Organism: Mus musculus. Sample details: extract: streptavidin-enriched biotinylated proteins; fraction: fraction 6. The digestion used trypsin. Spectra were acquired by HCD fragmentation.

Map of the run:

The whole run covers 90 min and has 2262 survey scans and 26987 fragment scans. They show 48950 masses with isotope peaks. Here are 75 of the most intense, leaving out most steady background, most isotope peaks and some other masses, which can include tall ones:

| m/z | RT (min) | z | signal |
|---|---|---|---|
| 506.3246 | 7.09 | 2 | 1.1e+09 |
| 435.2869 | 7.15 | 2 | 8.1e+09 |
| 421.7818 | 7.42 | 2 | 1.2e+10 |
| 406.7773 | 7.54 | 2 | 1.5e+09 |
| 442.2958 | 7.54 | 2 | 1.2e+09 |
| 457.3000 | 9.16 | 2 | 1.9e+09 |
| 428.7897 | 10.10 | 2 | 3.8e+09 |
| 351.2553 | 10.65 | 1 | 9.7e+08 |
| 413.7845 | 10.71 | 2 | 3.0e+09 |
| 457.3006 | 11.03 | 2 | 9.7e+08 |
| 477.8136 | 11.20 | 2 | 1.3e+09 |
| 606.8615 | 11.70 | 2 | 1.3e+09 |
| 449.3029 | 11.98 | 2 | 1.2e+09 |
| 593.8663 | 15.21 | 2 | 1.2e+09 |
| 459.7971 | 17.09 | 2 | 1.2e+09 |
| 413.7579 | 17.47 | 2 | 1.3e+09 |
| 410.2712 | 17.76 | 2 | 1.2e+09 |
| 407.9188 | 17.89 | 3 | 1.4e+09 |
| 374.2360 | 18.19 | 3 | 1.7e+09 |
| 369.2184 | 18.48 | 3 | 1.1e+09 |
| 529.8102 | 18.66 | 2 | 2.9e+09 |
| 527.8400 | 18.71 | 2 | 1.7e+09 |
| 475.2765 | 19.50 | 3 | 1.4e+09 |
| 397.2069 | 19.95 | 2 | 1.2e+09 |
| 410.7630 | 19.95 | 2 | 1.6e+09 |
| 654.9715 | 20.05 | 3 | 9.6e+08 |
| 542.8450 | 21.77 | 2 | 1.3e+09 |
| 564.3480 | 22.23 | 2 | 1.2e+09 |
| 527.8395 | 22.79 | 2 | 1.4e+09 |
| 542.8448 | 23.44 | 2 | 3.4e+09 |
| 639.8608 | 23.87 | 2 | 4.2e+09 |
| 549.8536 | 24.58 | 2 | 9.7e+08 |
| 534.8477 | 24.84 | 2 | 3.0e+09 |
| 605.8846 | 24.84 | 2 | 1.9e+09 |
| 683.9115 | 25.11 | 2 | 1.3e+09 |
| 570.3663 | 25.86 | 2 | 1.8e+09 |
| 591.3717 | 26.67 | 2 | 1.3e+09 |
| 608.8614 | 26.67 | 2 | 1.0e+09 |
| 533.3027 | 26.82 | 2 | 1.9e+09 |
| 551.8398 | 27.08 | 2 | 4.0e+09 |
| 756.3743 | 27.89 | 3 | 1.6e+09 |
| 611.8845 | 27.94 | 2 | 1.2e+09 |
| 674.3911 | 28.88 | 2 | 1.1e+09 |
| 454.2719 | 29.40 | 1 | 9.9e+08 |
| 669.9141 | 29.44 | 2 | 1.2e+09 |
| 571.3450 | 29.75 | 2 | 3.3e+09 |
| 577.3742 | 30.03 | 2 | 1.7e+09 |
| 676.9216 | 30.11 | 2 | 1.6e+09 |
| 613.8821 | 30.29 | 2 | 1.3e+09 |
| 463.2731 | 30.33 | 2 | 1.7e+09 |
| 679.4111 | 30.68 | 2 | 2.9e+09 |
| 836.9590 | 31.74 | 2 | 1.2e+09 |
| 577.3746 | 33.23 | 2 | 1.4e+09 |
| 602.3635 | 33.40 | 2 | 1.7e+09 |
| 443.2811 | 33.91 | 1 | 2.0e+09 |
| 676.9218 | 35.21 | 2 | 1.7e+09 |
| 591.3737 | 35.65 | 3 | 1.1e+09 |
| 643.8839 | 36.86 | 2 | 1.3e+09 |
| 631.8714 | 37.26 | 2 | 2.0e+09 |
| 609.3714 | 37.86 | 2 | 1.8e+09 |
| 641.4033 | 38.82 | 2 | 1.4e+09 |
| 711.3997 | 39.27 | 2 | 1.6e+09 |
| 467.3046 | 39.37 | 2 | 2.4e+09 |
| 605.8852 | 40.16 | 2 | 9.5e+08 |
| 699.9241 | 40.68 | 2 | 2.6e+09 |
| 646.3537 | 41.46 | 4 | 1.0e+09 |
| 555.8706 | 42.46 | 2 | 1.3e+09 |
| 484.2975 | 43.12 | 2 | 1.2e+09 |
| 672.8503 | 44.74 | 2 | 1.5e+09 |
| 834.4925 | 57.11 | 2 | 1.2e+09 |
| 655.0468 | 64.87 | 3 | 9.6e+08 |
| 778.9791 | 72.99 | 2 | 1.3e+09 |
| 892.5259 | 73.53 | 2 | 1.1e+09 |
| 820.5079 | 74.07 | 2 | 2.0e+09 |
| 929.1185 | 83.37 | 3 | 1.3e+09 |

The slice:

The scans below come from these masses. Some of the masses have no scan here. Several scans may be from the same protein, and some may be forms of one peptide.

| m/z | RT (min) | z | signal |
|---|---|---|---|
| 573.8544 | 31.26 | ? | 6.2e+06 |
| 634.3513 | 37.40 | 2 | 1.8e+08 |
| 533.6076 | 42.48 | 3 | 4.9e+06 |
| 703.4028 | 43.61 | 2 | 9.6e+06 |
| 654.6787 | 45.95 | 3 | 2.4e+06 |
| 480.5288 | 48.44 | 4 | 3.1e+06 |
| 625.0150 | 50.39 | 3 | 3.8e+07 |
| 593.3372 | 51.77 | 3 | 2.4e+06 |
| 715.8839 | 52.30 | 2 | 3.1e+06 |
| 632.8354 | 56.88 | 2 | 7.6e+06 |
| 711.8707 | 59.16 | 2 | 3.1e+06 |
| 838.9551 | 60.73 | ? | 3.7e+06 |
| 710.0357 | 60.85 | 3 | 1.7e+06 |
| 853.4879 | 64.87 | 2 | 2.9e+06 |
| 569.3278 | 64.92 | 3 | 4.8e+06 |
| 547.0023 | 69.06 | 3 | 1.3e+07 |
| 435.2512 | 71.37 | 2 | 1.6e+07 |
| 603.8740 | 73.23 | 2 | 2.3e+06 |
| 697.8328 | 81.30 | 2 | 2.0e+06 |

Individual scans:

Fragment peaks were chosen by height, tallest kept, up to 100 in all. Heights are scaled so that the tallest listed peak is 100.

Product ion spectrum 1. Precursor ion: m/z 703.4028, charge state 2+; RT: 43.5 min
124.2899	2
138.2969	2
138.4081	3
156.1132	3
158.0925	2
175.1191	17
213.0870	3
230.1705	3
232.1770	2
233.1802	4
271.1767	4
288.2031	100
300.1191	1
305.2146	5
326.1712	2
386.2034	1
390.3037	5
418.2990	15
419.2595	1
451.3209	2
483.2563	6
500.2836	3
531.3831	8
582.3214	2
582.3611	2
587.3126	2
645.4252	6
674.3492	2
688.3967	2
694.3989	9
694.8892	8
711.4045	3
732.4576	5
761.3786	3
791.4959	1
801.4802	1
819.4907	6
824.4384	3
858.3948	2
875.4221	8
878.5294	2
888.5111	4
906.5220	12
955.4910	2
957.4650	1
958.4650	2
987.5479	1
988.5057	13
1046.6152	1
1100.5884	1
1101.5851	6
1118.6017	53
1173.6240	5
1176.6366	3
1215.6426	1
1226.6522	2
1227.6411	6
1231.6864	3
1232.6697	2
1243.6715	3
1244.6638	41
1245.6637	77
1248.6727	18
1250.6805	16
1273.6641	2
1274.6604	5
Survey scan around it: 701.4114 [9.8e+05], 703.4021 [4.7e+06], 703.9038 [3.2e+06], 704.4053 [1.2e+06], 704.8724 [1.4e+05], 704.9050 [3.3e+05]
Putative IDs:
* (+304.21)-LLNSSSPDLR [99%]
Ions assigned: 158.0925 (y1-NH3), 175.1191 (y1), 213.0870 (internal PD), 271.1767 (y2-NH3), 288.2031 (y2), 300.1191 (internal SPD), 305.2146 (tag ion), 326.1712 (internal PDL), 386.2034 (y3-NH3), 390.3037 (a1), 418.2990 (b1), 483.2563 (y4-NH3), 500.2836 (y4), 531.3831 (b2), 587.3126 (y5), 645.4252 (b3), 674.3492 (y6), 694.3989 (p-H2O²⁺), 694.8892 (p-NH3²⁺), 732.4576 (b4), 761.3786 (y7), 791.4959 (a5), 801.4802 (b5-H2O), 819.4907 (b5), 858.3948 (y8-NH3), 875.4221 (y8), 878.5294 (a6), 888.5111 (b6-H2O), 906.5220 (b6), 988.5057 (y9), 1100.5884 (b8-H2O), 1101.5851 (b8-NH3), 1118.6017 (b8), 1231.6864 (b9)

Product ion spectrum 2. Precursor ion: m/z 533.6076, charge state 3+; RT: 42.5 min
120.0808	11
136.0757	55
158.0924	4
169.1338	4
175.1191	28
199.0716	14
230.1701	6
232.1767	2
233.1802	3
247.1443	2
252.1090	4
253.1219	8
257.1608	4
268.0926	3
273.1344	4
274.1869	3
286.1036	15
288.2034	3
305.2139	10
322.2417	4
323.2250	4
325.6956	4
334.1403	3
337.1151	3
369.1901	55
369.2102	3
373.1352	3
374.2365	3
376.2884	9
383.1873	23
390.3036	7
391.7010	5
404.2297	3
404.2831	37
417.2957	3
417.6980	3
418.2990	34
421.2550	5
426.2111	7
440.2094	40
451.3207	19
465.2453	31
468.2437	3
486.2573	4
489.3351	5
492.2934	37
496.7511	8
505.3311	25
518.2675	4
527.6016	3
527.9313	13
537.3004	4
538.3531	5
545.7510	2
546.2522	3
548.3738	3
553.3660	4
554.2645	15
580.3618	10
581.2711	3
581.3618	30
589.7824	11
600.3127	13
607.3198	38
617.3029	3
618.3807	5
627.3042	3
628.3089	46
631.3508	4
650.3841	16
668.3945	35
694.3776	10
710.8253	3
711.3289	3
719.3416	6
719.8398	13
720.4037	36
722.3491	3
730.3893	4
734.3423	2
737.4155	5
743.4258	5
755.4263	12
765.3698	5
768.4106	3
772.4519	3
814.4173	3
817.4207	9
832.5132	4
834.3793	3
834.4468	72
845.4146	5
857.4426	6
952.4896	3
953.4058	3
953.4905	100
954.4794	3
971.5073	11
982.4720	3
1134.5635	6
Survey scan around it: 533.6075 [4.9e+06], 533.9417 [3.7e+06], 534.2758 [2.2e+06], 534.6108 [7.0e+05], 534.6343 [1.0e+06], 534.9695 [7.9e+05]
Putative IDs:
* (+304.21)-C(+57.02)YHNLDAFVR [99%]
Ions assigned: 120.0808 (immonium F), 136.0757 (immonium Y), 158.0924 (y1-NH3), 175.1191 (y1), 247.1443 (internal FV), 252.1090 (internal HN), 257.1608 (y2-NH3), 274.1869 (y2), 305.2139 (tag ion), 334.1403 (internal DAF), 383.1873 (b3²⁺), 404.2297 (y3-NH3), 421.2550 (y3), 440.2094 (b4²⁺), 465.2453 (b1), 486.2573 (y8²⁺), 492.2934 (y4), 496.7511 (b5²⁺), 527.6016 (p-H2O³⁺), 527.9313 (p-NH3³⁺), 545.7510 (b6-NH3²⁺), 546.2522 (b6-NH3²⁺ 13C), 554.2645 (b6²⁺), 581.2711 (b7-NH3²⁺), 589.7824 (b7²⁺), 600.3127 (a2), 607.3198 (y5), 628.3089 (b2), 720.4037 (y6), 765.3698 (b3), 817.4207 (y7-NH3), 834.4468 (y7), 953.4905 (y8-H2O), 954.4794 (y8-NH3), 971.5073 (y8), 1134.5635 (y9)

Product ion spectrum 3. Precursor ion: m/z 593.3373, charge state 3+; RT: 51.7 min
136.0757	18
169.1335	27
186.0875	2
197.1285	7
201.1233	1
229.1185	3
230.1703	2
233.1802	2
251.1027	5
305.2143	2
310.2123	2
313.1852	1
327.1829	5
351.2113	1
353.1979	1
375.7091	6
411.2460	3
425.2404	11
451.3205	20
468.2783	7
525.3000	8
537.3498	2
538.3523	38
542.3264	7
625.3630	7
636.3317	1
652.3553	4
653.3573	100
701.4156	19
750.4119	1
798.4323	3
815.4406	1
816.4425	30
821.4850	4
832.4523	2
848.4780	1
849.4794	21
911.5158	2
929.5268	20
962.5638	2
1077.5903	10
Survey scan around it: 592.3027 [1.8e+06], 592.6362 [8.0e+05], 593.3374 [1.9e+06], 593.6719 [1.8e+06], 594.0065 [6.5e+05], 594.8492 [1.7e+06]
Putative IDs:
* (+304.21)-YGQPVIDYSK(+304.21) [99%]
Ions assigned: 136.0757 (immonium Y), 169.1335 (internal PV-CO), 186.0875 (internal GQ), 197.1285 (internal PV), 201.1233 (internal ID-CO), 229.1185 (internal ID), 251.1027 (internal YS), 305.2143 (tag ion), 310.2123 (internal PVI), 351.2113 (y3²⁺), 425.2404 (internal PVID), 451.3205 (y1), 468.2783 (b1), 525.3000 (b2), 538.3523 (y2), 625.3630 (a3), 636.3317 (b3-NH3), 653.3573 (b3), 701.4156 (y3), 750.4119 (b4), 798.4323 (y4-H2O), 816.4425 (y4), 821.4850 (a5), 832.4523 (b5-NH3), 849.4794 (b5), 911.5158 (y5-H2O), 929.5268 (y5), 962.5638 (b6), 1077.5903 (b7)

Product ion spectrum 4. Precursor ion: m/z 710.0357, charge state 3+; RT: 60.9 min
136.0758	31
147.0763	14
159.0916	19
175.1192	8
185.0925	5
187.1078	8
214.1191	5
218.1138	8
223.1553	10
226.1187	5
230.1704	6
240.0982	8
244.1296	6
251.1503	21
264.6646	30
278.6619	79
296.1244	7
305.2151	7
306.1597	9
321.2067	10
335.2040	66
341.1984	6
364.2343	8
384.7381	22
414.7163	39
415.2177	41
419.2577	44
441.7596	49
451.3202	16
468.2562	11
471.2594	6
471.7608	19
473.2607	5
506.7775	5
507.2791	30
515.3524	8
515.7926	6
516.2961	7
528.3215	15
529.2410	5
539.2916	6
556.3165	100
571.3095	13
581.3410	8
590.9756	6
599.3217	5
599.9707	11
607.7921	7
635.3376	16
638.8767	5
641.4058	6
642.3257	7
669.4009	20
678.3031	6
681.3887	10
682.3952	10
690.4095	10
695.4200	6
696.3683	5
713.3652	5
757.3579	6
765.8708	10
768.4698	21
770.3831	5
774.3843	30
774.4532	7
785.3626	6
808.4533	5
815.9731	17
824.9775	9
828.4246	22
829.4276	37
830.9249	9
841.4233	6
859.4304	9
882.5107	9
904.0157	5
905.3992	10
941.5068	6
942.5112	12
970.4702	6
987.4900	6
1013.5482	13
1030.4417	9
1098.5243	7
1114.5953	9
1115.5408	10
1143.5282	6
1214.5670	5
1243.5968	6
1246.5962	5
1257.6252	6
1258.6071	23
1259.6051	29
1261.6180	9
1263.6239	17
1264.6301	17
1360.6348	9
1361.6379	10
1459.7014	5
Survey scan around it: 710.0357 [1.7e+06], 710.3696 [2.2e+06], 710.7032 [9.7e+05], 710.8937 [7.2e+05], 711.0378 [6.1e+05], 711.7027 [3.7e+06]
Putative IDs:
* (+304.21)-NHLVNMQQYDLHLAQ [99%]
Ions assigned: 136.0758 (immonium Y), 147.0763 (y1), 214.1191 (internal VN), 218.1138 (y2), 223.1553 (internal HL-CO), 226.1187 (y4-NH3²⁺), 251.1503 (internal HL), 278.6619 (b2²⁺), 305.2151 (tag ion), 335.2040 (b3²⁺), 364.2343 (internal LHL), 384.7381 (b4²⁺), 419.2577 (b1), 441.7596 (b5²⁺), 468.2562 (y4), 507.2791 (b6²⁺), 528.3215 (a2), 529.2410 (internal YDLH), 539.2916 (b2-NH3), 556.3165 (b2), 571.3095 (b7²⁺), 581.3410 (y5), 635.3376 (b8²⁺), 641.4058 (a3), 669.4009 (b3), 696.3683 (y6), 765.8708 (b10-NH3²⁺), 768.4698 (b4), 774.3843 (b10²⁺), 830.9249 (b11²⁺), 841.4233 (y7-H2O), 859.4304 (y7), 882.5107 (b5), 970.4702 (y8-NH3), 987.4900 (y8), 1013.5482 (b6), 1098.5243 (y9-NH3), 1115.5408 (y9), 1246.5962 (y10), 1360.6348 (y11), 1361.6379 (y11 13C), 1459.7014 (y12)

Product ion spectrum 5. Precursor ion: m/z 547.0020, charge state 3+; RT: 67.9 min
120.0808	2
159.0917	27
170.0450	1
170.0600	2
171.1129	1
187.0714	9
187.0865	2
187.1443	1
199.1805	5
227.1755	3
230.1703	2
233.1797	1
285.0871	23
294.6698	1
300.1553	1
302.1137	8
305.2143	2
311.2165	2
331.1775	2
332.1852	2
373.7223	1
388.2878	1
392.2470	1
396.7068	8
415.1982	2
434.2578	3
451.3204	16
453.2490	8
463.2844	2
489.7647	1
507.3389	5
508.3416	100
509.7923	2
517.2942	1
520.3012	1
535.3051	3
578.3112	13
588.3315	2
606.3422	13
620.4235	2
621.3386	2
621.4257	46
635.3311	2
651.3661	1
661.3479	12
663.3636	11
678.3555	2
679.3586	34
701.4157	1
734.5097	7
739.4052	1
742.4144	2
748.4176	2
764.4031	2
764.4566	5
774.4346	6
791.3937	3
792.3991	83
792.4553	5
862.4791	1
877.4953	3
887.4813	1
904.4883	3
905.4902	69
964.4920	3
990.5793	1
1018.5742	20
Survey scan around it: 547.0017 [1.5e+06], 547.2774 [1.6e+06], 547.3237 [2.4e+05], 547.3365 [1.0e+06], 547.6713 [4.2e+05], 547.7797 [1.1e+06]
Putative IDs:
* (+304.21)-ETAGELLLGK(+304.21) [99%]
Ions assigned: 171.1129 (internal LG), 187.0714 (internal GE), 199.1805 (internal LL-CO), 227.1755 (internal LL), 300.1553 (internal GEL), 305.2143 (tag ion), 311.2165 (y3²⁺), 434.2578 (b1), 451.3204 (y1), 508.3416 (y2), 517.2942 (b2-H2O), 535.3051 (b2), 588.3315 (b3-H2O), 606.3422 (b3), 621.4257 (y3), 663.3636 (b4), 734.5097 (y4), 792.3991 (b5), 877.4953 (a6), 887.4813 (b6-H2O), 905.4902 (b6), 990.5793 (a7), 1018.5742 (b7)

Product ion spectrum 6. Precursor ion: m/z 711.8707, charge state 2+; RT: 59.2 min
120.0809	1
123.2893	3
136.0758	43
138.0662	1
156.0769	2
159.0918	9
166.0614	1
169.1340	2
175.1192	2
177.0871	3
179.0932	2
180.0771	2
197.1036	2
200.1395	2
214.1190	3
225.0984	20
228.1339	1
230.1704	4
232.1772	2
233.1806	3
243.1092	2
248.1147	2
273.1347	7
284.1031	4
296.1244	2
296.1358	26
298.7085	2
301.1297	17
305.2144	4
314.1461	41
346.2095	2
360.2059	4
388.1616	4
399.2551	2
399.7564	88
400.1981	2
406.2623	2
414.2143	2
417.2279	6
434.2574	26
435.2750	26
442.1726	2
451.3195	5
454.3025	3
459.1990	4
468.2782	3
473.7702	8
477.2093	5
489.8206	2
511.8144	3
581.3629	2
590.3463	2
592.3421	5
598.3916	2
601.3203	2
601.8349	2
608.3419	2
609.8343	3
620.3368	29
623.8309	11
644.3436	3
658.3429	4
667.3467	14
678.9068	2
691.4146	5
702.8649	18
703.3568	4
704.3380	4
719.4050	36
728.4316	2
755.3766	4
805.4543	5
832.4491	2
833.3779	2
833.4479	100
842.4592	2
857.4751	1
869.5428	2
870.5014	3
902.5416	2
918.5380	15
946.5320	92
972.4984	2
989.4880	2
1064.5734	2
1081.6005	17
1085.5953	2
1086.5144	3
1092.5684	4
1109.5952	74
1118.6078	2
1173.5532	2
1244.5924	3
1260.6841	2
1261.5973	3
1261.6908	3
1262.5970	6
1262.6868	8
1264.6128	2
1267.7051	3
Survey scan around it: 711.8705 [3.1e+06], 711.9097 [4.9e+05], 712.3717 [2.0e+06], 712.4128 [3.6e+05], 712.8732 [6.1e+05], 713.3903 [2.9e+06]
Putative IDs:
* (+304.21)-EWVNLYHSA [99%]
Ions assigned: 136.0758 (immonium Y), 159.0918 (immonium W), 177.0871 (y2), 197.1036 (internal HS-CO), 200.1395 (internal NL-CO), 214.1190 (internal VN), 225.0984 (internal HS), 228.1339 (internal NL), 273.1347 (internal YH-CO), 296.1358 (y3-H2O), 301.1297 (internal YH), 305.2144 (tag ion), 314.1461 (y3), 388.1616 (internal YHS), 400.1981 (internal WVN), 406.2623 (a1), 414.2143 (internal LYH), 434.2574 (b1), 459.1990 (y4-H2O), 477.2093 (y4), 592.3421 (a2), 620.3368 (b2), 623.8309 (b7²⁺), 658.3429 (b8-H2O²⁺), 667.3467 (b8²⁺), 691.4146 (a3), 702.8649 (p-H2O²⁺), 703.3568 (p-NH3²⁺), 704.3380 (y6), 719.4050 (b3), 805.4543 (a4), 833.4479 (b4), 918.5380 (a5), 946.5320 (b5), 989.4880 (y8), 1081.6005 (a6), 1092.5684 (b6-NH3), 1109.5952 (b6)

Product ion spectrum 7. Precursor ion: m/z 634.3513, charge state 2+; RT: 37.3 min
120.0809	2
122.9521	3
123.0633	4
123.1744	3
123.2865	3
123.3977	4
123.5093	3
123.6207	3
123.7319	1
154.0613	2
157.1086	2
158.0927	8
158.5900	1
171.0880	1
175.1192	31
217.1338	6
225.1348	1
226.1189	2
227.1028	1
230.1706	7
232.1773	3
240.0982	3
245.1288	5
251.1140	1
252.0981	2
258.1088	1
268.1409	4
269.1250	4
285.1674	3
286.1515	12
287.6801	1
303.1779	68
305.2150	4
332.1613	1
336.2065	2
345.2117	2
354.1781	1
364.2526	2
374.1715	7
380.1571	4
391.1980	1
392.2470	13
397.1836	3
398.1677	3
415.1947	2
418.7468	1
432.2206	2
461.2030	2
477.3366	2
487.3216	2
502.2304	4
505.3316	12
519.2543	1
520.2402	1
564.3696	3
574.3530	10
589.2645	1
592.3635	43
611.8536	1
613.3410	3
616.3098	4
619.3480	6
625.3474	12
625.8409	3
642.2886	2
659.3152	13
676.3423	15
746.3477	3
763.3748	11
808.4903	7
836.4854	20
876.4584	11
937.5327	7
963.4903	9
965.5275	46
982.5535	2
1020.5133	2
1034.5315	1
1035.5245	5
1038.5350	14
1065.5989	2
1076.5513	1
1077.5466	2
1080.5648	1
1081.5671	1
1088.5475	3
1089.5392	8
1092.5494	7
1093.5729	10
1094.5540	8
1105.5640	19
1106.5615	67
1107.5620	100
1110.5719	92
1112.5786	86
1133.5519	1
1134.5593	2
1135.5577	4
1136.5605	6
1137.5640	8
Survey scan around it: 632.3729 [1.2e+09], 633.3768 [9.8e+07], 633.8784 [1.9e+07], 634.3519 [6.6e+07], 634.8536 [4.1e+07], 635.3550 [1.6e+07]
Putative IDs:
* (+304.21)-SLSPFEQR [99%]
Ions assigned: 120.0809 (immonium F), 157.1086 (y1-H2O), 158.0927 (y1-NH3), 175.1192 (y1), 285.1674 (y2-H2O), 286.1515 (y2-NH3), 303.1779 (y2), 305.2150 (tag ion), 332.1613 (internal SPF), 364.2526 (a1), 374.1715 (internal PFE), 392.2470 (b1), 415.1947 (y3-NH3), 432.2206 (y3), 461.2030 (internal SPFE), 477.3366 (a2), 487.3216 (b2-H2O), 502.2304 (internal PFEQ), 505.3316 (b2), 564.3696 (a3), 574.3530 (b3-H2O), 592.3635 (b3), 625.3474 (p-H2O²⁺), 625.8409 (p-NH3²⁺), 659.3152 (y5-NH3), 676.3423 (y5), 746.3477 (y6-NH3), 763.3748 (y6), 808.4903 (a5), 836.4854 (b5), 876.4584 (y7), 937.5327 (a6), 965.5275 (b6), 1076.5513 (b7-NH3)

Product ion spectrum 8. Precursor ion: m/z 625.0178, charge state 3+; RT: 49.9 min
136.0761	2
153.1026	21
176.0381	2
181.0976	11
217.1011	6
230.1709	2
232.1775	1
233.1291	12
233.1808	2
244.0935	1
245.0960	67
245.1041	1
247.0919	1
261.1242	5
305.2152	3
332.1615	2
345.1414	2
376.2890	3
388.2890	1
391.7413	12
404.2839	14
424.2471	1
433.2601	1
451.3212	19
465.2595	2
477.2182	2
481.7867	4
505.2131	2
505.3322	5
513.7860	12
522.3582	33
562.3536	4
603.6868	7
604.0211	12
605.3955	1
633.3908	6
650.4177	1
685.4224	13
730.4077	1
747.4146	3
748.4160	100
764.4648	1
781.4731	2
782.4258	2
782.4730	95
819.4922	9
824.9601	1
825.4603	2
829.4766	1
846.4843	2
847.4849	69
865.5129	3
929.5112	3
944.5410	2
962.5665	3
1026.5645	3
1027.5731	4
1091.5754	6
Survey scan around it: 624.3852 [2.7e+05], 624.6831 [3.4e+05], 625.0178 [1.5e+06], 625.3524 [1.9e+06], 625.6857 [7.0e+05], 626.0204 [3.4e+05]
Putative IDs:
* (+304.21)-VTGADVPM(+15.99)PYAK(+304.21) [99%]
Ions assigned: 136.0761 (immonium Y), 217.1011 (internal PM(+15.99)-CO), 233.1291 (internal PY-CO), 244.0935 (internal GAD), 245.0960 (internal PM(+15.99)), 261.1242 (internal PY), 305.2152 (tag ion), 332.1615 (internal PYA), 345.1414 (internal TGAD), 376.2890 (a1), 391.7413 (y4²⁺), 404.2839 (b1), 433.2601 (y5-CH4SO²⁺), 451.3212 (y1), 465.2595 (y5²⁺), 481.7867 (y6-CH4SO²⁺), 505.2131 (internal PM(+15.99)PY), 505.3322 (b2), 513.7860 (y6²⁺), 522.3582 (y2), 562.3536 (b3), 603.6868 (p-CH4SO³⁺), 604.0211 (p-CH4SO³⁺ 13C), 605.3955 (a4), 633.3908 (b4), 685.4224 (y3), 730.4077 (b5-H2O), 748.4160 (b5), 764.4648 (y4-H2O), 782.4730 (y4), 819.4922 (a6), 829.4766 (b6-H2O), 847.4849 (b6), 865.5129 (y5-CH4SO), 929.5112 (y5), 944.5410 (b7), 962.5665 (y6-CH4SO), 1026.5645 (y6), 1027.5731 (b8-CH4SO), 1091.5754 (b8)

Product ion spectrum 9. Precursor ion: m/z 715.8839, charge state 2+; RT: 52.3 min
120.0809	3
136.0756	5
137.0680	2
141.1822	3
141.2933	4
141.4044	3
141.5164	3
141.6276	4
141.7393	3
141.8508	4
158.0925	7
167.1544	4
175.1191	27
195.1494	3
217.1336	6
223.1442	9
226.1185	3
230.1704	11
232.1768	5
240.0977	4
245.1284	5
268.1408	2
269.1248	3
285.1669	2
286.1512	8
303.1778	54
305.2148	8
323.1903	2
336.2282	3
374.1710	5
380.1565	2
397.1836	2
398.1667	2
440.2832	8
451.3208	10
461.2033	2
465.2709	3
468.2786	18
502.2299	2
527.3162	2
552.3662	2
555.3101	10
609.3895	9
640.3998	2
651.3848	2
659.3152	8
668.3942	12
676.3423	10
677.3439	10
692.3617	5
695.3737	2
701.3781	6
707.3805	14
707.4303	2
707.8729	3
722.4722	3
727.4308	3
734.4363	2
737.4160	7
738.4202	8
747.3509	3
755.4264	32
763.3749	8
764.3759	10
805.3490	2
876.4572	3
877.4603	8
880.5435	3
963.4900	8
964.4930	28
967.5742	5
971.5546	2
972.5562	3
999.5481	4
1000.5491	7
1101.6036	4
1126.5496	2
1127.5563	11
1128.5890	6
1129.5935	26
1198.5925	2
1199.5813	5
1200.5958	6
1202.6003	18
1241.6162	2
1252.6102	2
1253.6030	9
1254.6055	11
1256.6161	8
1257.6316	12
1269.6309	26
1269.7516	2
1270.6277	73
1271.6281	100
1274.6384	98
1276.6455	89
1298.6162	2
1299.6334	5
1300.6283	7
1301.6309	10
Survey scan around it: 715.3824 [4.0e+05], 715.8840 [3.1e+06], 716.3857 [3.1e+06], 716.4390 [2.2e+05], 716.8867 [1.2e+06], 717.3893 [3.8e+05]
Compared with scan 7, this peptide measures about 163.07 Da heavier. The peaks in common include scan 7's y1, y2, y5, y6 and y7. Shifted by that mass: scan 7's b1 to 555.3101 (b2 here), b2 to 668.3942 (b3 here), b3 to 755.4264 (b4 here), b5 to 999.5481 (b6 here), b6 to 1128.5890 (b7 here).
Putative IDs:
* (+304.21)-YSLSPFEQR [99%]
Ions assigned: 120.0809 (immonium F), 136.0756 (immonium Y), 158.0925 (y1-NH3), 175.1191 (y1), 285.1669 (y2-H2O), 286.1512 (y2-NH3), 303.1778 (y2), 305.2148 (tag ion), 374.1710 (internal PFE), 440.2832 (a1), 461.2033 (internal SPFE), 468.2786 (b1), 502.2299 (internal PFEQ), 527.3162 (a2), 555.3101 (b2), 640.3998 (a3), 659.3152 (y5-NH3), 668.3942 (b3), 676.3423 (y5), 727.4308 (a4), 737.4160 (b4-H2O), 755.4264 (b4), 763.3749 (y6), 876.4572 (y7), 963.4900 (y8), 971.5546 (a6), 999.5481 (b6), 1128.5890 (b7)

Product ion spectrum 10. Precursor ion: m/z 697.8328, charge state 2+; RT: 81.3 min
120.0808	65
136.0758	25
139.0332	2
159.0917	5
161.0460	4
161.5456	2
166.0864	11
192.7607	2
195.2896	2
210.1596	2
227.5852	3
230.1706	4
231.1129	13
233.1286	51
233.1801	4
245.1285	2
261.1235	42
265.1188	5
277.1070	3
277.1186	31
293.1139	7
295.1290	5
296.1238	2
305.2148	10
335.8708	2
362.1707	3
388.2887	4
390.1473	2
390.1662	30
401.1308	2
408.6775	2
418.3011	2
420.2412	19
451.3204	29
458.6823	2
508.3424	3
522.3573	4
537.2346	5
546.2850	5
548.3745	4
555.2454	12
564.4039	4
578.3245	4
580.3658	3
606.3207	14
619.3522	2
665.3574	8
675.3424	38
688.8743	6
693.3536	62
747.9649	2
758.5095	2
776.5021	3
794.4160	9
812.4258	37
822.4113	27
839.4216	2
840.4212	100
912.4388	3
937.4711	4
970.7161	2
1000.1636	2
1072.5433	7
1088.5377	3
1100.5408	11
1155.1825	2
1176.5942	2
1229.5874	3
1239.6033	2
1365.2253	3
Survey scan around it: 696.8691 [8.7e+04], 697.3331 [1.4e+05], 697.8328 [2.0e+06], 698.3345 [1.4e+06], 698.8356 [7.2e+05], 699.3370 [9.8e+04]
Putative IDs:
* (+304.21)-DWSFPYEF [99%]
Ions assigned: 120.0808 (immonium F), 136.0758 (immonium Y), 159.0917 (immonium W), 166.0864 (y1), 233.1286 (internal PY-CO), 245.1285 (internal FP), 261.1235 (internal PY), 265.1188 (internal YE-CO), 277.1186 (y2-H2O), 293.1139 (internal YE), 295.1290 (y2), 305.2148 (tag ion), 390.1662 (internal PYE), 420.2412 (b1), 537.2346 (y4-H2O), 555.2454 (y4), 578.3245 (a2), 606.3207 (b2), 665.3574 (a3), 675.3424 (b3-H2O), 693.3536 (b3), 812.4258 (a4), 822.4113 (b4-H2O), 840.4212 (b4), 937.4711 (b5), 1072.5433 (a6), 1100.5408 (b6), 1229.5874 (b7)

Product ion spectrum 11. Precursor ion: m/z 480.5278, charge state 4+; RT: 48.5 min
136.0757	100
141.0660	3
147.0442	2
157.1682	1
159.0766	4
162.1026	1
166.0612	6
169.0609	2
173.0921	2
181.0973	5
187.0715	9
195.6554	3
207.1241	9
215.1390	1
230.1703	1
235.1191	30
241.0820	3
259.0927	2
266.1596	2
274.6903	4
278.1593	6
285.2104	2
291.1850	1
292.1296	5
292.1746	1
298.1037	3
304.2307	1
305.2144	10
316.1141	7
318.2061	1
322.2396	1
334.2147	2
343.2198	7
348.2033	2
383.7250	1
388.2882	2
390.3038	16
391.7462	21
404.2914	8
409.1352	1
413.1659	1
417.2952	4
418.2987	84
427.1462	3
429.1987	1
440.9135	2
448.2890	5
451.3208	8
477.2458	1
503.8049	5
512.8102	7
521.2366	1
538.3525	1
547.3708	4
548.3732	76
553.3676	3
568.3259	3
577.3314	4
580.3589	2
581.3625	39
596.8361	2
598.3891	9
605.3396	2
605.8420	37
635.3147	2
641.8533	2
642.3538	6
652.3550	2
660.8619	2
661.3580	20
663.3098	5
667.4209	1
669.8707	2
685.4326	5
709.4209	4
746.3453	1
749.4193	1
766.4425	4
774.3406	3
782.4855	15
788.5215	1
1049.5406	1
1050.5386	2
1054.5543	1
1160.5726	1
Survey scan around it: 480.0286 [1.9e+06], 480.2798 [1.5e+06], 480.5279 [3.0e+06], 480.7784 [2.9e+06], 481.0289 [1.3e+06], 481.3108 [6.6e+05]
Putative IDs:
* (+304.21)-IYQGEELPHPK(+304.21) [99%]
Ions assigned: 136.0757 (immonium Y), 159.0766 (internal GE-CO), 169.0609 (internal GE-H2O), 187.0715 (internal GE), 207.1241 (internal PH-CO), 235.1191 (internal PH), 241.0820 (internal EE-H2O), 259.0927 (internal EE), 274.6903 (y2²⁺), 292.1296 (internal YQ), 298.1037 (internal GEE-H2O), 305.2144 (tag ion), 316.1141 (internal GEE), 343.2198 (y3²⁺), 348.2033 (internal LPH), 390.3038 (a1), 391.7462 (y4²⁺), 418.2987 (b1), 429.1987 (internal GEEL), 448.2890 (y5²⁺), 451.3208 (y1), 477.2458 (internal ELPH), 503.8049 (y6-H2O²⁺), 512.8102 (y6²⁺), 548.3732 (y2), 553.3676 (a2), 568.3259 (y7-H2O²⁺), 577.3314 (y7²⁺), 581.3625 (b2), 596.8361 (y8-H2O²⁺), 605.8420 (y8²⁺), 660.8619 (y9-H2O²⁺), 661.3580 (y9-NH3²⁺), 667.4209 (y3-H2O), 669.8707 (y9²⁺), 685.4326 (y3), 709.4209 (b3), 749.4193 (b4-NH3), 766.4425 (b4), 782.4855 (y4)

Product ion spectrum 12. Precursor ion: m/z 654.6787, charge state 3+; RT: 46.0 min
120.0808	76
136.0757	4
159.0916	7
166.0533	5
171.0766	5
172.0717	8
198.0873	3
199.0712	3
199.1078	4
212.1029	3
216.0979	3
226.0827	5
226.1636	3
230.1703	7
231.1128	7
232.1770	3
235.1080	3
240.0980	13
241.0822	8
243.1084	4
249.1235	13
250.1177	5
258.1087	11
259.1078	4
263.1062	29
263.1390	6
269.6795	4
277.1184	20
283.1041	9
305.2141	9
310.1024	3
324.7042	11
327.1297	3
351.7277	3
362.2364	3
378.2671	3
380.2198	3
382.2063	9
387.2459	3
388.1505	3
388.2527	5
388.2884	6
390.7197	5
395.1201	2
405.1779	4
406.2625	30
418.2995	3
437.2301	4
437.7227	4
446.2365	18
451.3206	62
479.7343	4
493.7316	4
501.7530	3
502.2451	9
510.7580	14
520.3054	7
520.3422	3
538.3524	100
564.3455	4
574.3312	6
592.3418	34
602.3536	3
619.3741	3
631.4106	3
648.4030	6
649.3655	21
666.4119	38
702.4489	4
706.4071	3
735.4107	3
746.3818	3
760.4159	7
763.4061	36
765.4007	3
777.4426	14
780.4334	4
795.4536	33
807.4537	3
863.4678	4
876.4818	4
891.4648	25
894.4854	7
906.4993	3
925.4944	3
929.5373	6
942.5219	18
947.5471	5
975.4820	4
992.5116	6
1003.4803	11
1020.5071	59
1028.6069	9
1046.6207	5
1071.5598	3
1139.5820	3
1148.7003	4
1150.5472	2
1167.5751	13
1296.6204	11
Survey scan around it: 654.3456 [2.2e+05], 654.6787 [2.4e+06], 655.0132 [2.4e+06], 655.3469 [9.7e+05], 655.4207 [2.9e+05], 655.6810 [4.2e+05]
Putative IDs:
* (+304.21)-TWGNQEFEQSK(+304.21) [99%]
Ions assigned: 120.0808 (immonium F), 159.0916 (immonium W), 172.0717 (internal GN), 198.0873 (internal QS-H2O), 216.0979 (internal QS), 226.1636 (y1²⁺), 240.0980 (internal QE-H2O), 243.1084 (internal NQ), 249.1235 (internal EF-CO), 258.1087 (internal QE), 259.1078 (internal EF-H2O), 269.6795 (y2²⁺), 277.1184 (internal EF), 305.2141 (tag ion), 324.7042 (y3-H2O²⁺), 378.2671 (a1), 405.1779 (internal QEF), 406.2625 (b1), 451.3206 (y1), 520.3422 (y2-H2O), 538.3524 (y2), 564.3455 (a2), 574.3312 (b2-H2O), 592.3418 (b2), 648.4030 (y3-H2O), 649.3655 (b3), 666.4119 (y3), 735.4107 (a4), 746.3818 (b4-NH3), 763.4061 (b4), 777.4426 (y4-H2O), 795.4536 (y4), 863.4678 (a5), 891.4648 (b5), 925.4944 (y5-NH3), 942.5219 (y5), 992.5116 (a6), 1003.4803 (b6-NH3), 1020.5071 (b6), 1071.5598 (y6), 1139.5820 (a7), 1150.5472 (b7-NH3), 1167.5751 (b7), 1296.6204 (b8)

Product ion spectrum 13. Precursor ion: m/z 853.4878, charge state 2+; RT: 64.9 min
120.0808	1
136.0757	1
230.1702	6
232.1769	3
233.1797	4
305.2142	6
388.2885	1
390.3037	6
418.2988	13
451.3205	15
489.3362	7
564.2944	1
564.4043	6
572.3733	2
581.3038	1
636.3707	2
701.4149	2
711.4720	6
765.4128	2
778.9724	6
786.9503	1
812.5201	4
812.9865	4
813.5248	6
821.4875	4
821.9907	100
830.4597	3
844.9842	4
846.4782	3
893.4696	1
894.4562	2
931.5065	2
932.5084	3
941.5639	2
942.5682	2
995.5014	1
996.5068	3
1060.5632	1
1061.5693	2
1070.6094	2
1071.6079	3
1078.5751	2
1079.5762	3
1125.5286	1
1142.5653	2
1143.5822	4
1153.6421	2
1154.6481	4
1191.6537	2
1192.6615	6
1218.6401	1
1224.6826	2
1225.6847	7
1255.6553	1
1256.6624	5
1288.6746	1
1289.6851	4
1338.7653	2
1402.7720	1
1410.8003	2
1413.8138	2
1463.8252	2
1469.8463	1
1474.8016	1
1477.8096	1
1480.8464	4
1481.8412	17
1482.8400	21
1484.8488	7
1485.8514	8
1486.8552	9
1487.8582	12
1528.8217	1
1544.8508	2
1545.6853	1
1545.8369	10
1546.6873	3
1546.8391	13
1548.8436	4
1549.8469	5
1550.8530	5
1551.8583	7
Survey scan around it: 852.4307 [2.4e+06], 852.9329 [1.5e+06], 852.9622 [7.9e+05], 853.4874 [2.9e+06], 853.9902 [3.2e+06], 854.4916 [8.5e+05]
Putative IDs:
* (+304.21)-LAM(+15.99)EETFLK(+304.21) [99%]
Ions assigned: 120.0808 (immonium F), 305.2142 (tag ion), 390.3037 (a1), 418.2988 (b1), 451.3205 (y1), 489.3362 (b2), 564.4043 (y2), 572.3733 (b3-CH4SO), 636.3707 (b3), 701.4149 (b4-CH4SO), 711.4720 (y3), 765.4128 (b4), 812.5201 (y4), 821.4875 (p-CH4SO²⁺), 830.4597 (b5-CH4SO), 894.4562 (b5), 931.5065 (b6-CH4SO), 941.5639 (y5), 995.5014 (b6), 1070.6094 (y6), 1078.5751 (b7-CH4SO), 1142.5653 (b7), 1153.6421 (y7-CH4SO), 1191.6537 (b8-CH4SO), 1224.6826 (y8-CH4SO), 1255.6553 (b8), 1288.6746 (y8)

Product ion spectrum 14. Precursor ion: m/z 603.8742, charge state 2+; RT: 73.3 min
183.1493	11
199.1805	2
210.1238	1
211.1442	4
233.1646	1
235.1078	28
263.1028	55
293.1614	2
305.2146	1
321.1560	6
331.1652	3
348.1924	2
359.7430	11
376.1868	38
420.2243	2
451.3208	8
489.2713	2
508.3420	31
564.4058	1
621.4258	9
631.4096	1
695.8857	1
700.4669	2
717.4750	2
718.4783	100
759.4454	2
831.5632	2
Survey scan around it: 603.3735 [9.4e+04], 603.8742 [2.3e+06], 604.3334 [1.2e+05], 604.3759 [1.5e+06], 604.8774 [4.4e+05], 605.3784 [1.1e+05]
Putative IDs:
* DFLIPIGK(+304.21) [99%]
Ions assigned: 183.1493 (internal IP-CO), 211.1442 (internal IP), 235.1078 (a2), 263.1028 (b2), 305.2146 (tag ion), 348.1924 (a3), 359.7430 (y4²⁺), 376.1868 (b3), 451.3208 (y1), 489.2713 (b4), 508.3420 (y2), 621.4258 (y3), 700.4669 (y4-H2O), 718.4783 (y4), 831.5632 (y5)

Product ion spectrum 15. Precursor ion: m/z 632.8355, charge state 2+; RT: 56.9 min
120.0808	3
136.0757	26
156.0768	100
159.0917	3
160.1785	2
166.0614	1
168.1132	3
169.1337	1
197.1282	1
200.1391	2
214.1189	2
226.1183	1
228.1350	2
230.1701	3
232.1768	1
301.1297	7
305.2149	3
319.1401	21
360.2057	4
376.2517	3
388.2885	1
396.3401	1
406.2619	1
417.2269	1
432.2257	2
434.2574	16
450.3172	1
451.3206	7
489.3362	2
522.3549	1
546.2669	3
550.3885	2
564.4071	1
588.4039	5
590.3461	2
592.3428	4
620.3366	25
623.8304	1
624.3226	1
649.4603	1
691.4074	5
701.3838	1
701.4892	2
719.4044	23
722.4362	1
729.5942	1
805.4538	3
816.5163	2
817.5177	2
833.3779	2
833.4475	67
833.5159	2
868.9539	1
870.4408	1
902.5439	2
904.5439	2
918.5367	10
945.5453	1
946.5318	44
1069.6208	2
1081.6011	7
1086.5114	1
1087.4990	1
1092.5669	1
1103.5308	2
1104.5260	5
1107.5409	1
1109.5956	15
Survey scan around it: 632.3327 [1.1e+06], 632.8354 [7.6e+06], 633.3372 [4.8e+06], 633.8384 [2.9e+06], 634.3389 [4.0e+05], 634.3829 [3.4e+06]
Relative to scan 6, the neutral mass is about 158.07 Da lighter. Recurring here: that scan's b1, b2, b3, b4, b5 and b6. Shifted by that mass: that scan's y3 to 156.0768 (y1 here), y4 to 319.1401 (y2 here), y6 to 546.2669 (y4 here).
Putative IDs:
* (+304.21)-EWVNLYH [99%]
Ions assigned: 136.0757 (immonium Y), 156.0768 (y1), 159.0917 (immonium W), 200.1391 (internal NL-CO), 214.1189 (internal VN), 228.1350 (internal NL), 301.1297 (y2-H2O), 305.2149 (tag ion), 319.1401 (y2), 406.2619 (a1), 432.2257 (y3), 434.2574 (b1), 546.2669 (y4), 592.3428 (a2), 620.3366 (b2), 623.8304 (p-H2O²⁺), 624.3226 (p-NH3²⁺), 691.4074 (a3), 719.4044 (b3), 805.4538 (a4), 833.4475 (b4), 918.5367 (a5), 946.5318 (b5), 1081.6011 (a6), 1092.5669 (b6-NH3), 1109.5956 (b6)

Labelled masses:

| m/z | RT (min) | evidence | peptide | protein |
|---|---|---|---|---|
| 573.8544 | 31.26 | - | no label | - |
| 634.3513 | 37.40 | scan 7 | (+304.21)-SLSPFEQR | Uqcrq |
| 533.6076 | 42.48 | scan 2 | (+304.21)-C(+57.02)YHNLDAFVR | Cnot1 |
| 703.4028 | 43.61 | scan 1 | (+304.21)-LLNSSSPDLR | Cnot1 |
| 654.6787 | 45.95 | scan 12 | (+304.21)-TWGNQEFEQSK(+304.21) | Uqcrq |
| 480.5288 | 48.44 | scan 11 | (+304.21)-IYQGEELPHPK(+304.21) | Atl1 (or a close relative) |
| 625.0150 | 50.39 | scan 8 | (+304.21)-VTGADVPM(+15.99)PYAK(+304.21) | Pdhb |
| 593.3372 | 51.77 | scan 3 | (+304.21)-YGQPVIDYSK(+304.21) | Lyst |
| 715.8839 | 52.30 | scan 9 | (+304.21)-YSLSPFEQR | Uqcrq |
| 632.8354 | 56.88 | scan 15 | (+304.21)-EWVNLYH | Cnot1 |
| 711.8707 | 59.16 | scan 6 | (+304.21)-EWVNLYHSA | Cnot1 |
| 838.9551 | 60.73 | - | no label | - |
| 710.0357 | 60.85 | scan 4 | (+304.21)-NHLVNMQQYDLHLAQ | Cnot1 |
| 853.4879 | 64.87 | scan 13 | (+304.21)-LAM(+15.99)EETFLK(+304.21) | Atl1 |
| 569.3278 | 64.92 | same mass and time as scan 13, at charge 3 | (+304.21)-LAM(+15.99)EETFLK(+304.21) | Atl1 |
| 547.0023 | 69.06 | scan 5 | (+304.21)-ETAGELLLGK(+304.21) | Lyst |
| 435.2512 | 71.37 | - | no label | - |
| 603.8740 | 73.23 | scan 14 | DFLIPIGK(+304.21) | Pdhb |
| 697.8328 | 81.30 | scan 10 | (+304.21)-DWSFPYEF | Atl1 |

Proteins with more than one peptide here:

- Scans 1, 2, 4, 6 and 15: 5 peptides of CCR4-NOT transcription complex subunit 1 (Cnot1, Q6ZQ08). These scans cover residues 133-142, 1733-1747, 1857-1865 and 1931-1940 of its 2375 residues.
- Scans 3 and 5: 2 peptides of Lysosomal-trafficking regulator (Lyst, P97412). These scans cover residues 1695-1704 and 3015-3024 of its 3788 residues.
- Scans 7, 9 and 12: 3 peptides of Cytochrome b-c1 complex subunit 8 (Uqcrq, Q9CQ69). These scans cover residues 17-25 and 61-71 of its 82 residues.
- Scans 8 and 14: 2 peptides of Pyruvate dehydrogenase E1 component subunit beta, mitochondrial (Pdhb, Q9D051). These scans cover residues 220-227 and 325-336 of its 359 residues.
- Scans 10, 11 and 13: 3 peptides of Atlastin-1 (Atl1, Q8BH66). These scans cover residues 199-207, 218-225 and 335-345 of its 558 residues. 1 of the peptides could also come from a close relative.